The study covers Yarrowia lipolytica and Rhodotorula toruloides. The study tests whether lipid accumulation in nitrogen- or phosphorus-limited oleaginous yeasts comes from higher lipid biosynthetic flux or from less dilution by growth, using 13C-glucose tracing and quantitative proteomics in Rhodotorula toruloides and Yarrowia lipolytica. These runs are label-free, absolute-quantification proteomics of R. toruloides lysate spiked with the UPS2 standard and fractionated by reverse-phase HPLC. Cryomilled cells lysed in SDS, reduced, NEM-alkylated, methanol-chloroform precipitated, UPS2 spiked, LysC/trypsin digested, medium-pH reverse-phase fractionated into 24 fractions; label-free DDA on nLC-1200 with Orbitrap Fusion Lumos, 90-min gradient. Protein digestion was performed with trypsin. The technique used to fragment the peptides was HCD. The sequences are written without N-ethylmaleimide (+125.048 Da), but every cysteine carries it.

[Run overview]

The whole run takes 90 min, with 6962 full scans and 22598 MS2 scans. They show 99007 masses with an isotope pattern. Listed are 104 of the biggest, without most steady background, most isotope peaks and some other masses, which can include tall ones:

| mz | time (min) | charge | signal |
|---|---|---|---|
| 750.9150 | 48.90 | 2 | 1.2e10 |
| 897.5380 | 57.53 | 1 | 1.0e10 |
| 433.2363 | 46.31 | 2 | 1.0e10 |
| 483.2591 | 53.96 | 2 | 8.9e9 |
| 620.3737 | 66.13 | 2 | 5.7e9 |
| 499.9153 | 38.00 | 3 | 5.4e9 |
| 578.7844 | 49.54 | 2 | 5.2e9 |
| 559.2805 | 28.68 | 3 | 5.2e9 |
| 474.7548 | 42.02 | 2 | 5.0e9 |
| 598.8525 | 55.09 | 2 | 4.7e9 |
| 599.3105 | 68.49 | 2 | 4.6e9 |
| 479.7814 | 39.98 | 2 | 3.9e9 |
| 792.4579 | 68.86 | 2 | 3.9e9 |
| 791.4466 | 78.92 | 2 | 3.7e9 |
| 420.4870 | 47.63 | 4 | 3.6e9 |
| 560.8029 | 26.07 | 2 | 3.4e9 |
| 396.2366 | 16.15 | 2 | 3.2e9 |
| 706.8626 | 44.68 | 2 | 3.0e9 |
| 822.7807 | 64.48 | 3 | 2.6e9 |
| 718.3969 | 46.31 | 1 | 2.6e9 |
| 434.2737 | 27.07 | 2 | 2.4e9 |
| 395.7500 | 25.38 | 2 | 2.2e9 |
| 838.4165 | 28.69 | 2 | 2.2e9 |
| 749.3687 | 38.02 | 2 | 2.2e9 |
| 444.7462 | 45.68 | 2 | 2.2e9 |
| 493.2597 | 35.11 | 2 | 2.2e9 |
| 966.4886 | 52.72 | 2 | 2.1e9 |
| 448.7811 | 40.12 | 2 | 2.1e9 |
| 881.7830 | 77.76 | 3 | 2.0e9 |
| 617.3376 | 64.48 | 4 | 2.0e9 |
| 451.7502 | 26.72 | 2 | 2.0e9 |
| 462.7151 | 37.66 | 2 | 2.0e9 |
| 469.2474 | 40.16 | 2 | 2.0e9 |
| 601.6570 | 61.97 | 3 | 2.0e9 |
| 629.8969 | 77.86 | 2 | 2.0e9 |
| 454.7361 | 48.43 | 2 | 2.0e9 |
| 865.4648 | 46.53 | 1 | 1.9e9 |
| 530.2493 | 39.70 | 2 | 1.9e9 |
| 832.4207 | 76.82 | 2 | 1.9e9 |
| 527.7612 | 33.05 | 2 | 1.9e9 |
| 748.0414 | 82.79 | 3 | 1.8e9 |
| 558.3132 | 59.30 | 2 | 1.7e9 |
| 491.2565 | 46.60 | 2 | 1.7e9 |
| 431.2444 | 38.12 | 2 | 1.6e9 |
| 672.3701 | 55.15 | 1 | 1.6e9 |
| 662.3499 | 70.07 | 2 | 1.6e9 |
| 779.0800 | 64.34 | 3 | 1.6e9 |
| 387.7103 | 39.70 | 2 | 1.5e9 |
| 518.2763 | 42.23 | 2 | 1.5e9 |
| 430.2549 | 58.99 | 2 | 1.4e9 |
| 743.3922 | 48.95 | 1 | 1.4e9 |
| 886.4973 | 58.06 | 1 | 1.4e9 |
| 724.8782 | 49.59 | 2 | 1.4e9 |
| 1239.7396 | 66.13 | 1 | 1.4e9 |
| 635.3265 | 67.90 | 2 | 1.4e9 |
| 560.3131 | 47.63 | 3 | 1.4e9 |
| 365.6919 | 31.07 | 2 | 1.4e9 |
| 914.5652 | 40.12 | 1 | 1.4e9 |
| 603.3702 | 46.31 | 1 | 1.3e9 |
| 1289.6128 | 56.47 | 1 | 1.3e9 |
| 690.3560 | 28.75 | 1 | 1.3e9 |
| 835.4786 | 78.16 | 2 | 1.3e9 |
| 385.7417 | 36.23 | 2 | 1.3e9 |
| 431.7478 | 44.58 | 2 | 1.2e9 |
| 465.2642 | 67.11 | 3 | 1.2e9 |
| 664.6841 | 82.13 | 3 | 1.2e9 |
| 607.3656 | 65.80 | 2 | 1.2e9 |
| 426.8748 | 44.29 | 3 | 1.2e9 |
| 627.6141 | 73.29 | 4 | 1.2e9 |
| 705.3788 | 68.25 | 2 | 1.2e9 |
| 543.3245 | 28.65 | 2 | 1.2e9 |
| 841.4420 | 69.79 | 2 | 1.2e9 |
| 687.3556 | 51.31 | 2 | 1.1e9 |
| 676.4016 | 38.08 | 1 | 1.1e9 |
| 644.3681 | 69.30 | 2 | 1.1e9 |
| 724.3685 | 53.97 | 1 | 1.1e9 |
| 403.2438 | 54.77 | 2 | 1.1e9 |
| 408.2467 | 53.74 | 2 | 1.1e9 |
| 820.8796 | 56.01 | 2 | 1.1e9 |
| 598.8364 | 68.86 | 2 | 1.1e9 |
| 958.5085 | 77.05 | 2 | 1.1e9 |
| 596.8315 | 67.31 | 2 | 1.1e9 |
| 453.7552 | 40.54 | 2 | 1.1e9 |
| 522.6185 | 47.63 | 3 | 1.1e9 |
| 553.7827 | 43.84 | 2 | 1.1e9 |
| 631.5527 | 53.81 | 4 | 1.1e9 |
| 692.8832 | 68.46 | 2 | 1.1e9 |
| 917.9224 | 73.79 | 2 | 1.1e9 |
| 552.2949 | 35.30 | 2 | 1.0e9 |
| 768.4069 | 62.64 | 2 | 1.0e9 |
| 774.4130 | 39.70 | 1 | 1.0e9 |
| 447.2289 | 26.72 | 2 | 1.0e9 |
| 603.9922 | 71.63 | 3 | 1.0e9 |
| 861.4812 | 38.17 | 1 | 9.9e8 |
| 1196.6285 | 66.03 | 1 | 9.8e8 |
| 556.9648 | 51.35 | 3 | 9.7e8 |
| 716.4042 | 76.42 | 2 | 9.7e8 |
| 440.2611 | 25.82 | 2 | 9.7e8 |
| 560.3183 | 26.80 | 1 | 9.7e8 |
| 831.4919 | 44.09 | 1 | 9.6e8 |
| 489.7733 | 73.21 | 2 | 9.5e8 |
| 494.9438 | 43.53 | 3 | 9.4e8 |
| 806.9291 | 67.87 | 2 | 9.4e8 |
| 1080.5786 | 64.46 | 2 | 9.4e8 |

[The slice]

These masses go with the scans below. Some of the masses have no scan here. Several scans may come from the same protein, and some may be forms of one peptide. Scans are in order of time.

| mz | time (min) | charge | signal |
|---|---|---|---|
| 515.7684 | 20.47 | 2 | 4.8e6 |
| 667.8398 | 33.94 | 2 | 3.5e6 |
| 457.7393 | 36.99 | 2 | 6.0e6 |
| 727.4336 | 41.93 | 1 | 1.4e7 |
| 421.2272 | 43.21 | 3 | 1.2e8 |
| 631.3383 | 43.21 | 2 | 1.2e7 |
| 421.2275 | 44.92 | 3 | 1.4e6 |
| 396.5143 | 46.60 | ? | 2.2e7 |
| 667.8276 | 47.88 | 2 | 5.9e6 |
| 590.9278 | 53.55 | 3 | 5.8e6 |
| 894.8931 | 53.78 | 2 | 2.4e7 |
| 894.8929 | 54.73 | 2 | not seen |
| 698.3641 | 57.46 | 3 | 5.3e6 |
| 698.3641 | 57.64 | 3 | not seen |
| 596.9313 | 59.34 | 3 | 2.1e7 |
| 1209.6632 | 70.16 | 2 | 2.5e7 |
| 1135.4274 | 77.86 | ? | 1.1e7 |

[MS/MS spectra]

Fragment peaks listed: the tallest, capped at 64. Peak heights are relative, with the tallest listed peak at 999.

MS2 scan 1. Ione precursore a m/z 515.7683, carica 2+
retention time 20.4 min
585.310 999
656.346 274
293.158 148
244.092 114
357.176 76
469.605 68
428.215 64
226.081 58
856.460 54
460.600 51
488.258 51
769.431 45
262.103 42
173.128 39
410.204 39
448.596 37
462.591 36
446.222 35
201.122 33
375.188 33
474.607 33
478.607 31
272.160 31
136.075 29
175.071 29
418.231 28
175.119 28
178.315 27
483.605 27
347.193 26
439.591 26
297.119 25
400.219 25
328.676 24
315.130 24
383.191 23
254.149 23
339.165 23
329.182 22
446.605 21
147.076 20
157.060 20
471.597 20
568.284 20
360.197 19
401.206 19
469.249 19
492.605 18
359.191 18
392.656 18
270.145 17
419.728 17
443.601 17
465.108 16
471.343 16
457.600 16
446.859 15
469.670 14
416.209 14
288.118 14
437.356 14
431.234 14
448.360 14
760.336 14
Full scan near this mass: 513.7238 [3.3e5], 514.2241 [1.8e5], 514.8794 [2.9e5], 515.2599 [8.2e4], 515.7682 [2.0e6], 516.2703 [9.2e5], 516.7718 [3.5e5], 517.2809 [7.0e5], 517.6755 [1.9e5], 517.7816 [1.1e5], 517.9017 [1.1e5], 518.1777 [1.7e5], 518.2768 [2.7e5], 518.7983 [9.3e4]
Identified fragments: 147.076 a2 | 157.060 b2-H2O | 173.128 internal-SL-CO | 175.071 b2 | 175.119 y1 | 201.122 internal-SL | 244.092 b3-H2O | 254.149 internal-SLA-H2O | 262.103 b3 | 272.160 internal-SLA | 293.158 y7(2+) | 328.676 y8(2+) | 347.193 a4 | 357.176 b4-H2O | 359.191 internal-SSLA | 360.197 y4 | 375.188 b4 | 418.231 a5 | 419.728 y10-H2O(2+) | 428.215 b5-H2O | 431.234 y5 | 446.222 b5 | 488.258 y6 | 568.284 y7-NH3 | 585.310 y7 | 656.346 y8 | 769.431 y9 | 856.460 y10
Putative IDs: {"SSSLAPGAGGAR": 0.99}
From: DNA polymerase epsilon subunit B (AAT19DRAFT_9567, A0A2T0A2I7)

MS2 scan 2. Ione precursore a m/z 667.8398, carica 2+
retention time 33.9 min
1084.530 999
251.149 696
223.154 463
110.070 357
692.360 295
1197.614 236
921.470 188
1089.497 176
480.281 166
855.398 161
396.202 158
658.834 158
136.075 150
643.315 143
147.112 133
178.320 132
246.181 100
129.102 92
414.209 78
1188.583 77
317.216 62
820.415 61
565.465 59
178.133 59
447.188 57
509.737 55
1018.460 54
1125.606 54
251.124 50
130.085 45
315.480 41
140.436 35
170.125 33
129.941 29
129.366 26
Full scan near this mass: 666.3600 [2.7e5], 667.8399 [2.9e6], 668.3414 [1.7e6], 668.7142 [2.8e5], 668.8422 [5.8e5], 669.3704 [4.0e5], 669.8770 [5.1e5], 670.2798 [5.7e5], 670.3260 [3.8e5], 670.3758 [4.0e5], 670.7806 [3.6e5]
Identified fragments: 110.070 H immonium | 129.102 y1-H2O | 130.085 y1-NH3 | 136.075 Y immonium | 147.112 y1 | 223.154 a2 | 246.181 y2 | 251.149 b2 | 317.216 y3 | 396.202 b3-H2O | 414.209 b3 | 447.188 internal-PDYA | 480.281 y4 | 509.737 b8(2+) | 643.315 b5 | 658.834 parent-H2O(2+) | 692.360 y6 | 820.415 y7 | 855.398 b7 | 921.470 y8 | 1018.460 b8 | 1084.530 y9 | 1089.497 b9 | 1188.583 b10 | 1197.614 y10
Putative IDs: {"HLYTQPDYAVK": 0.99}
From: Proteophosphoglycan ppg4 (FGENESH: predicted gene_5.433, A0A0K3CEN6)

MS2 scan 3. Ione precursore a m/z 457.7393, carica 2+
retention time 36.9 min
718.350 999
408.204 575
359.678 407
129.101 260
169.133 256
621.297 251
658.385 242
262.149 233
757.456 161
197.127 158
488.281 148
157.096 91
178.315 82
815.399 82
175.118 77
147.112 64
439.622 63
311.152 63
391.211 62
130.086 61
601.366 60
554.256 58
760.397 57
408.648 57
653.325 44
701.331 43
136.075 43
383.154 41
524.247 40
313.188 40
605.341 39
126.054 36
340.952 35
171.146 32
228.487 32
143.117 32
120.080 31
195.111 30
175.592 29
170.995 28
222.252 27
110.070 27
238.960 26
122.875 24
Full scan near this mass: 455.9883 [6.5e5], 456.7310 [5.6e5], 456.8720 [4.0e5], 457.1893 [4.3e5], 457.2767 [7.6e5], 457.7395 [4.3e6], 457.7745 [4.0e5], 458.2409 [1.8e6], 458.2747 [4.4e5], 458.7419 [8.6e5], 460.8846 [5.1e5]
Identified fragments: 120.080 F immonium | 169.133 a2 | 175.118 y1 | 195.111 internal-PP | 197.127 b2 | 262.149 y2 | 311.152 y5(2+) | 359.678 y6(2+) | 408.204 y7(2+) | 524.247 y4 | 554.256 internal-PPPFD | 621.297 y5 | 653.325 b6 | 718.350 y6 | 815.399 y7
Putative IDs: {"VPPPFDSR": 0.99}
From: Salivary gland secretion 1 (AAT19DRAFT_10763, A0A2S9ZXW8)
Likely also present: GVVGIGGVQK, 2+, precursor 457.28. Ions: 147.112 y1 | 157.096 b2 | 313.188 b4 | 488.281 y5 | 601.366 y6 | 658.385 y7 | 757.456 y8

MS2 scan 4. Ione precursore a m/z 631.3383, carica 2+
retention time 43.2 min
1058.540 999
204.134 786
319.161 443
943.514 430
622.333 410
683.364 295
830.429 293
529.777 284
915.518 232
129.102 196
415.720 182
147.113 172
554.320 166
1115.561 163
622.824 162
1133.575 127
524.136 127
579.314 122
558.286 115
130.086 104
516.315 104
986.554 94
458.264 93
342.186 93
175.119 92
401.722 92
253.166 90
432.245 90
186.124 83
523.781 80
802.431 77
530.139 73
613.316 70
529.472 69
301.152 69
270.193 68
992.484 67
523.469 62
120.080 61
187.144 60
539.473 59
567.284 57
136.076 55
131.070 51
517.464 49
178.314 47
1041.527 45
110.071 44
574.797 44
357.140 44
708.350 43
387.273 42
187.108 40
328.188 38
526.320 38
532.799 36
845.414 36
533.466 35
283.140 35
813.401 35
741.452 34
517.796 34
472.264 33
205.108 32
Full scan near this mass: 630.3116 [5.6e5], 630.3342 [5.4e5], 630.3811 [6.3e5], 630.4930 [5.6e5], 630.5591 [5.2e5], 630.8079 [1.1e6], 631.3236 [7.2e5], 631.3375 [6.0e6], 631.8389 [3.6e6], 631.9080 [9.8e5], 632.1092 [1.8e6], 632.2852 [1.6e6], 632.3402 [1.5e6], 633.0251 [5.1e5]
Identified fragments: 110.071 H immonium | 120.080 F immonium | 129.102 y1-H2O | 130.086 y1-NH3 | 147.113 y1 | 186.124 y2-H2O | 187.108 y2-NH3 | 204.134 y2 | 253.166 b2-NH3 | 270.193 b2 | 301.152 y3-H2O | 319.161 y3 | 342.186 b5(2+) | 415.720 b6(2+) | 432.245 y4 | 472.264 b7(2+) | 529.777 b8(2+) | 554.320 b4 | 558.286 b9(2+) | 574.797 y9(2+) | 579.314 y5 | 622.333 parent-H2O(2+) | 622.824 parent-NH3(2+) | 683.364 b5 | 708.350 y6 | 802.431 a6 | 813.401 b6-NH3 | 830.429 b6 | 845.414 y7 | 915.518 a7 | 943.514 b7 | 992.484 y8 | 1041.527 b8-NH3 | 1058.540 b8 | 1115.561 b9
Putative IDs: {"IRFHEFIDGK": 0.99}
From: AMMECR1 domain containing protein (Rt10032_c09g3828, A0A511KHF8)

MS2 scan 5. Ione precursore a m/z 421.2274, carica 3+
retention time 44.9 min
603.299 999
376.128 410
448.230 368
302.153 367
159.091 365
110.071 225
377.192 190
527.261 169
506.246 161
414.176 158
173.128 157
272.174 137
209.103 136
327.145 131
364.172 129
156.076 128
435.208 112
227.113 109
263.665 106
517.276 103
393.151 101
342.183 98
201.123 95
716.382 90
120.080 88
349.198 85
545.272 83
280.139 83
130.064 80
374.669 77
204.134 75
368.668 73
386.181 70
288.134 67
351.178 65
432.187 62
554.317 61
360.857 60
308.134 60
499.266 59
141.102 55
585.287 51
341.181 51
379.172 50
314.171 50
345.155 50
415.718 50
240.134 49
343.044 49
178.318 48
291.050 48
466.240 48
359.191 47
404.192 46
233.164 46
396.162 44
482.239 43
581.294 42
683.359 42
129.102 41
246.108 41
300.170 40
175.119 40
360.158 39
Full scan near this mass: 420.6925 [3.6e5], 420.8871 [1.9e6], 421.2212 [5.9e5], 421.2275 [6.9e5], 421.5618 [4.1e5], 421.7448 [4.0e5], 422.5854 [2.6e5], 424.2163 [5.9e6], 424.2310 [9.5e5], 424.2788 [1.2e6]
Same neutral mass as scan 4, in a different charge state, but 2 min later. Recurring here: scan 4's b4, b5, b5(2+), b6(2+) and y2.
Identified fragments: 110.071 H immonium | 120.080 F immonium | 129.102 y1-H2O | 204.134 y2 | 342.183 b5(2+) | 415.718 b6(2+) | 554.317 b4 | 683.359 b5
Putative IDs: {"IRFHEFIDGK": 0.90}
From: AMMECR1 domain containing protein (Rt10032_c09g3828, A0A511KHF8)

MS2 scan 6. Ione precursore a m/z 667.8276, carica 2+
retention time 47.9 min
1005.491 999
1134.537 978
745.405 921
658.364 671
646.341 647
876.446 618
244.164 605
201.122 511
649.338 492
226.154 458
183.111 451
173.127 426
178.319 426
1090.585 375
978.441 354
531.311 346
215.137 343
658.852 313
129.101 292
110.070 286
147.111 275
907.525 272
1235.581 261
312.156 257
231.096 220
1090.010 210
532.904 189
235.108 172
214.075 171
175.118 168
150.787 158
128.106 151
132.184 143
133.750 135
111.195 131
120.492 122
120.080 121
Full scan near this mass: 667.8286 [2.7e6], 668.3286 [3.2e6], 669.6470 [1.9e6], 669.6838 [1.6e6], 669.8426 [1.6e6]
Identified fragments: 129.101 y1-H2O | 147.111 y1 | 173.127 a2 | 183.111 b2-H2O | 201.122 b2 | 231.096 internal-TE | 312.156 b3-H2O | 531.311 y5 | 646.341 y6 | 745.405 y7 | 876.446 y8 | 1005.491 y9 | 1134.537 y10 | 1235.581 y11
Putative IDs: {"VTEEMVDAELAK": 0.99}
From: Salivary gland secretion 1 (AAT19DRAFT_10763, A0A2S9ZXW8)

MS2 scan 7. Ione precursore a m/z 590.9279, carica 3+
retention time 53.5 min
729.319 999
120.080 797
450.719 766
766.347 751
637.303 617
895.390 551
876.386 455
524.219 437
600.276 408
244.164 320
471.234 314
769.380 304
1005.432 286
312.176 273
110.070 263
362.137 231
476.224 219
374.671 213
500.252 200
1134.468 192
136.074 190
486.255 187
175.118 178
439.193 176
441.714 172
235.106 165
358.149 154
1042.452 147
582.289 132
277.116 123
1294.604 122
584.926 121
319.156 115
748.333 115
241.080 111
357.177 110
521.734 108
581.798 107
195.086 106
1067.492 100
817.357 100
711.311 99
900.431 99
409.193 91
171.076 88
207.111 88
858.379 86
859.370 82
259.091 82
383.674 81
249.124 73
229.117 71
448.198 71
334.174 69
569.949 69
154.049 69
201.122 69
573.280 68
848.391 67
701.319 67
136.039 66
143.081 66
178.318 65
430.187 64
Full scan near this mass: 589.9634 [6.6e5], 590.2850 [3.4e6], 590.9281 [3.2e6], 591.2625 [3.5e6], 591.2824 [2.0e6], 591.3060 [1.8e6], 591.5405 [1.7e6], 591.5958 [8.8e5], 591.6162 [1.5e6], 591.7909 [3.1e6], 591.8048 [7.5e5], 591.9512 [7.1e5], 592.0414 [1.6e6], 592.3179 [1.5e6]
Identified fragments: 110.070 H immonium | 120.080 F immonium | 136.074 Y immonium | 175.118 y1 | 195.086 b2 | 201.122 internal-ID-CO | 229.117 internal-ID | 241.080 internal-EE-H2O | 249.124 internal-EF-CO | 259.091 internal-EE | 277.116 internal-EF | 312.176 y2 | 319.156 y5(2+) | 334.174 internal-GYI | 358.149 b3 | 374.671 y6-H2O(2+) | 383.674 y6(2+) | 409.193 y3 | 439.193 y7-H2O(2+) | 448.198 y7(2+) | 471.234 b4 | 521.734 y8(2+) | 524.219 y4 | 584.926 parent-H2O(3+) | 600.276 b5 | 637.303 y5 | 701.319 a6 | 711.311 b6-H2O | 729.319 b6 | 748.333 y6-H2O | 766.347 y6 | 817.357 y13(2+) | 848.391 a7 | 858.379 b7-H2O | 876.386 b7 | 895.390 y7 | 1005.432 b8 | 1042.452 y8 | 1134.468 b9
Putative IDs: {"HGYIEEFEEIDD[-18.0106]HR": 0.80, "HGYIEEFEEID[-18.0106]DHR": 0.05}
From: RHTO0S06e05842g1_1 (FGENESH: predicted gene_3.416, A0A061AX20)

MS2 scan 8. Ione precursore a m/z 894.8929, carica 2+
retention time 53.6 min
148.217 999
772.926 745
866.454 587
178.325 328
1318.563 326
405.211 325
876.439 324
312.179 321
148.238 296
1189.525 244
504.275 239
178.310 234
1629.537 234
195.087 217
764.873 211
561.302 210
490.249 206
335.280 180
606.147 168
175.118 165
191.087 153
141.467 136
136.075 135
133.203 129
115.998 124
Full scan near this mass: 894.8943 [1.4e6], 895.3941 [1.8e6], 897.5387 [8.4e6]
Identified fragments: 136.075 Y immonium | 175.118 y1 | 195.087 b2 | 312.179 y2 | 1189.525 y9 | 1318.563 y10
Putative IDs: {"HGYIEEFEEIDDHR": 0.90}
From: RHTO0S06e05842g1_1 (FGENESH: predicted gene_3.416, A0A061AX20)

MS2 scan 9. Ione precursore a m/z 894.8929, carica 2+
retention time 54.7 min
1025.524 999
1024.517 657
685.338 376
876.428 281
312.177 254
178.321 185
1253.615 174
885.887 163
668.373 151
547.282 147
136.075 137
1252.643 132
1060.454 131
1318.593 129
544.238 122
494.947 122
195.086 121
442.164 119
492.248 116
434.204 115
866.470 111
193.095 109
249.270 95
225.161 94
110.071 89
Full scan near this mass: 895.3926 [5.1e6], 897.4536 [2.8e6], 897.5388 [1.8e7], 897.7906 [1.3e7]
Identified fragments: 110.071 H immonium | 136.075 Y immonium | 195.086 b2 | 312.177 y2 | 885.887 parent-H2O(2+) | 1060.454 y8
Putative IDs: {"HGYIEEFEEIDDHR": 0.60}
From: RHTO0S06e05842g1_1 (FGENESH: predicted gene_3.416, A0A061AX20), if the peptide is right

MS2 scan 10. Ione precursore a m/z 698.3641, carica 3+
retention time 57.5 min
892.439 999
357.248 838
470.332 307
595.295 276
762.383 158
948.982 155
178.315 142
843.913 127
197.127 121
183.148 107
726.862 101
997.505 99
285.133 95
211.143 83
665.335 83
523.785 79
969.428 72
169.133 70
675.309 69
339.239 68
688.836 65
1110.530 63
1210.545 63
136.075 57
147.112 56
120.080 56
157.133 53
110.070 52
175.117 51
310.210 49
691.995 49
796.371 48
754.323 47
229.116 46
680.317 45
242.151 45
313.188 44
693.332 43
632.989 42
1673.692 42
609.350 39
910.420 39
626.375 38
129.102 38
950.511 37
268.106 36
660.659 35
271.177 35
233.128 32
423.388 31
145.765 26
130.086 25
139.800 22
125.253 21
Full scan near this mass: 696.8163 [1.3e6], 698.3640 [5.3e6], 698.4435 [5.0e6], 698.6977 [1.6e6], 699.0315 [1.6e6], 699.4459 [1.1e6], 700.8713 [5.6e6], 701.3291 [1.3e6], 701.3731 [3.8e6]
Identified fragments: 136.075 Y immonium | 169.133 a2 | 175.117 y1 | 197.127 b2 | 310.210 b3 | 523.785 y9(2+) | 595.295 y16(3+) | 609.350 y5-NH3 | 626.375 y5 | 632.989 y17(3+) | 665.335 y18(3+) | 726.862 y13(2+) | 762.383 y14(2+) | 843.913 y15(2+) | 892.439 y16(2+) | 948.982 y17(2+) | 997.505 y18(2+)
Putative IDs: {"VPLPYAYAGDGTYVPPTRR": 0.99}
From: Salivary gland secretion 1 (AAT19DRAFT_10763, A0A2S9ZXW8)

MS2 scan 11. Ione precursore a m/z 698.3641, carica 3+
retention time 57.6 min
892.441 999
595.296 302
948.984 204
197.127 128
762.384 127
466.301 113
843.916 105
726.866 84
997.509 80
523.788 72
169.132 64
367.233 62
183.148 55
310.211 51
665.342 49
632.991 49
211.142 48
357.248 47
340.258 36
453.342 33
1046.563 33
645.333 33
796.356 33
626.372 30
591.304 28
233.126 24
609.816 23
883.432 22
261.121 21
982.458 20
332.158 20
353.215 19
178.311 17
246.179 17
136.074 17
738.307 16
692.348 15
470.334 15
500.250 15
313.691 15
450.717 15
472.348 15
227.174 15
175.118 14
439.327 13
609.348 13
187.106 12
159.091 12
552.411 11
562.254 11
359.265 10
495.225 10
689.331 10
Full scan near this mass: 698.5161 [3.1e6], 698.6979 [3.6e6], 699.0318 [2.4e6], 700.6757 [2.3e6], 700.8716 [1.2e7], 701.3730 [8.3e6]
Same precursor as scan 10 and at about the same time. The peaks in common include that scan's y14(2+), y15(2+), y16(2+), y16(3+), y17(2+), y17(3+), y18(2+) and y18(3+).
Identified fragments: 136.074 Y immonium | 169.132 a2 | 175.118 y1 | 183.148 internal-PL-CO | 197.127 b2 | 211.142 internal-PL | 233.126 internal-PY-CO | 261.121 internal-PY | 310.211 b3 | 313.691 y5(2+) | 332.158 internal-PYA | 495.225 internal-PYAY | 523.788 y9(2+) | 595.296 y16(3+) | 609.348 y5-NH3 | 609.816 y11(2+) | 626.372 y5 | 632.991 y17(3+) | 645.333 y12(2+) | 665.342 y18(3+) | 726.866 y13(2+) | 762.384 y14(2+) | 843.916 y15(2+) | 883.432 y16-H2O(2+) | 892.441 y16(2+) | 948.984 y17(2+) | 997.509 y18(2+) | 1046.563 y9
Putative IDs: {"VPLPYAYAGDGTYVPPTRR": 0.99}
From: Salivary gland secretion 1 (AAT19DRAFT_10763, A0A2S9ZXW8)

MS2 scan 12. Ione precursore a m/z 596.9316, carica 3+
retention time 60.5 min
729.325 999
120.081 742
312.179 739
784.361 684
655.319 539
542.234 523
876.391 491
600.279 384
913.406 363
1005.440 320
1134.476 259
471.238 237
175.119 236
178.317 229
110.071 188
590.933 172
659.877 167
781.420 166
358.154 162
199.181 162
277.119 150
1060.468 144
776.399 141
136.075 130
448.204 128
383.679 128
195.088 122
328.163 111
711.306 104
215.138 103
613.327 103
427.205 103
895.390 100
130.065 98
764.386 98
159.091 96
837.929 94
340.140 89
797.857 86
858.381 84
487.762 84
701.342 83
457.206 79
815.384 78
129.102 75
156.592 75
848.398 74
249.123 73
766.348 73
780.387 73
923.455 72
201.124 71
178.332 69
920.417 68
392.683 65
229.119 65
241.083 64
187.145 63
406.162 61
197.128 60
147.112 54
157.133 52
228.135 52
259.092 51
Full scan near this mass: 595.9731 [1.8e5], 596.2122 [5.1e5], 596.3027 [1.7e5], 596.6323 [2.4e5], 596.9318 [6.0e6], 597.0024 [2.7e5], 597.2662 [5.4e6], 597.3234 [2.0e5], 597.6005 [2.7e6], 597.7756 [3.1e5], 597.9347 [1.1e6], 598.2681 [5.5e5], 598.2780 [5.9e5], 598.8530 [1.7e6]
Same neutral mass as scan 8, at another charge, but 7 min later. Shared peaks include that scan's b2, y1 and y2.
Identified fragments: 110.071 H immonium | 120.081 F immonium | 136.075 Y immonium | 156.592 y2(2+) | 175.119 y1 | 195.088 b2 | 201.124 internal-ID-CO | 229.119 internal-ID | 241.083 internal-EE-H2O | 249.123 internal-EF-CO | 259.092 internal-EE | 277.119 internal-EF | 312.179 y2 | 328.163 y5(2+) | 340.140 b3-H2O | 358.154 b3 | 383.679 y6-H2O(2+) | 392.683 y6(2+) | 406.162 internal-EEF | 427.205 y3 | 448.204 y7-H2O(2+) | 457.206 y7(2+) | 471.238 b4 | 542.234 y4 | 590.933 parent-H2O(3+) | 600.279 b5 | 655.319 y5 | 711.306 b6-H2O | 729.325 b6 | 766.348 y6-H2O | 784.361 y6 | 797.857 y12(2+) | 848.398 a7 | 858.381 b7-H2O | 876.391 b7 | 895.390 y7-H2O | 913.406 y7 | 1005.440 b8 | 1060.468 y8 | 1134.476 b9
Putative IDs: {"HGYIEEFEEIDDHR": 0.99}
From: RHTO0S06e05842g1_1 (FGENESH: predicted gene_3.416, A0A061AX20)

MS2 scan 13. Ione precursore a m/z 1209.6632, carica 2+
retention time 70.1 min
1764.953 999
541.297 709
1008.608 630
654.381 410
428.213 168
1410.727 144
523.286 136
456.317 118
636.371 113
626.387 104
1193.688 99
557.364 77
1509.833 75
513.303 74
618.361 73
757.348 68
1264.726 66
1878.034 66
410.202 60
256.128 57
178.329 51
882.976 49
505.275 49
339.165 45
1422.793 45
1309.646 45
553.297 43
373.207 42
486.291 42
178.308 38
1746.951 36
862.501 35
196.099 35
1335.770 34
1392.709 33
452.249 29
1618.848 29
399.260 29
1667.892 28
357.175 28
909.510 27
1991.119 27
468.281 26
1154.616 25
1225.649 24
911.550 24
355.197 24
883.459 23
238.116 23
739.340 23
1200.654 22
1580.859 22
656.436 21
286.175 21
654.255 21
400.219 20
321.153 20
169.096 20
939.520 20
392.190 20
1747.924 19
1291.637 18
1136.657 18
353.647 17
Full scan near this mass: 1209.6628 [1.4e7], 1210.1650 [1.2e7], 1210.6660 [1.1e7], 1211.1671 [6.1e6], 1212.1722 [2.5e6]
Identified fragments: 169.096 b2 | 238.116 b3-H2O | 256.128 b3 | 286.175 internal-TAL | 339.165 b4-H2O | 355.197 internal-PSAV | 357.175 b4 | 373.207 internal-STAL | 399.260 internal-TALI | 400.219 a5 | 410.202 b5-H2O | 428.213 b5 | 452.249 internal-PPSAV | 456.317 y4 | 513.303 a6 | 523.286 b6-H2O | 541.297 b6 | 553.297 internal-PPSAVT | 557.364 y5 | 626.387 a7 | 636.371 b7-H2O | 654.381 b7 | 656.436 y6 | 882.976 y19(2+) | 909.510 b10 | 911.550 y9 | 939.520 y20(2+) | 1008.608 y10 | 1136.657 y11 | 1154.616 b13 | 1193.688 y12 | 1200.654 parent-H2O(2+) | 1225.649 b14 | 1264.726 y13 | 1335.770 y14 | 1392.709 b16-H2O | 1410.727 b16 | 1422.793 y15 | 1509.833 y16 | 1580.859 y17 | 1667.892 y18 | 1746.951 y19-H2O | 1747.924 y19-NH3 | 1764.953 y19 | 1878.034 y20 | 1991.119 y21
Putative IDs: {"PASTALIPSASSAAGQPPSAVTPLVK": 0.99}
From: TBP-associated factor 6 (FGENESH: predicted gene_7.276, A0A0K3CHR4)

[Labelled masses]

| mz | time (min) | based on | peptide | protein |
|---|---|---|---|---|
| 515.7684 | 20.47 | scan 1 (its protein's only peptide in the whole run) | SSSLAPGAGGAR | DNA polymerase epsilon subunit B (A0A2T0A2I7) (rests on one peptide) |
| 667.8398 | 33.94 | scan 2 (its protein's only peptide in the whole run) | HLYTQPDYAVK | Proteophosphoglycan ppg4 (A0A0K3CEN6) (rests on one peptide) |
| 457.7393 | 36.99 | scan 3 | VPPPFDSR | Salivary gland secretion 1 (A0A2S9ZXW8) |
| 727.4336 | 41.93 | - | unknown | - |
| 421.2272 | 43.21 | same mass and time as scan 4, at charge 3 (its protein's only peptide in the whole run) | IRFHEFIDGK | AMMECR1 domain containing protein (A0A511KHF8) (rests on one peptide) |
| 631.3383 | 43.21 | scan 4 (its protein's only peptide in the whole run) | IRFHEFIDGK | AMMECR1 domain containing protein (A0A511KHF8) (rests on one peptide) |
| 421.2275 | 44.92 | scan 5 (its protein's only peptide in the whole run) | IRFHEFIDGK | AMMECR1 domain containing protein (A0A511KHF8) (rests on one peptide) |
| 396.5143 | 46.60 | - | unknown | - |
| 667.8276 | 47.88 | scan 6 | VTEEMVDAELAK | Salivary gland secretion 1 (A0A2S9ZXW8) |
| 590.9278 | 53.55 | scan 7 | HGYIEEFEEIDD[-18.0106]HR (site uncertain) | RHTO0S06e05842g1_1 (A0A061AX20) |
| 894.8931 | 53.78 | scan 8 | HGYIEEFEEIDDHR | RHTO0S06e05842g1_1 (A0A061AX20) |
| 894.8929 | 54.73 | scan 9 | HGYIEEFEEIDDHR (uncertain) | RHTO0S06e05842g1_1 (A0A061AX20), if the peptide is right |
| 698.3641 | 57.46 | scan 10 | VPLPYAYAGDGTYVPPTRR | Salivary gland secretion 1 (A0A2S9ZXW8) |
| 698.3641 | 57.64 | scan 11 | VPLPYAYAGDGTYVPPTRR | Salivary gland secretion 1 (A0A2S9ZXW8) |
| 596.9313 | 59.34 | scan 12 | HGYIEEFEEIDDHR | RHTO0S06e05842g1_1 (A0A061AX20) |
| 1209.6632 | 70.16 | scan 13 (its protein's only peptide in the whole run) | PASTALIPSASSAAGQPPSAVTPLVK | TBP-associated factor 6 (A0A0K3CHR4) (rests on one peptide) |
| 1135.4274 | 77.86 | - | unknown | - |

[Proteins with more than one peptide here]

- Scans 3, 6, 10 and 11: 3 peptides of Salivary gland secretion 1 (AAT19DRAFT_10763, A0A2S9ZXW8). These scans cover residues 224-242, 362-369 and 613-624 of its 669 residues.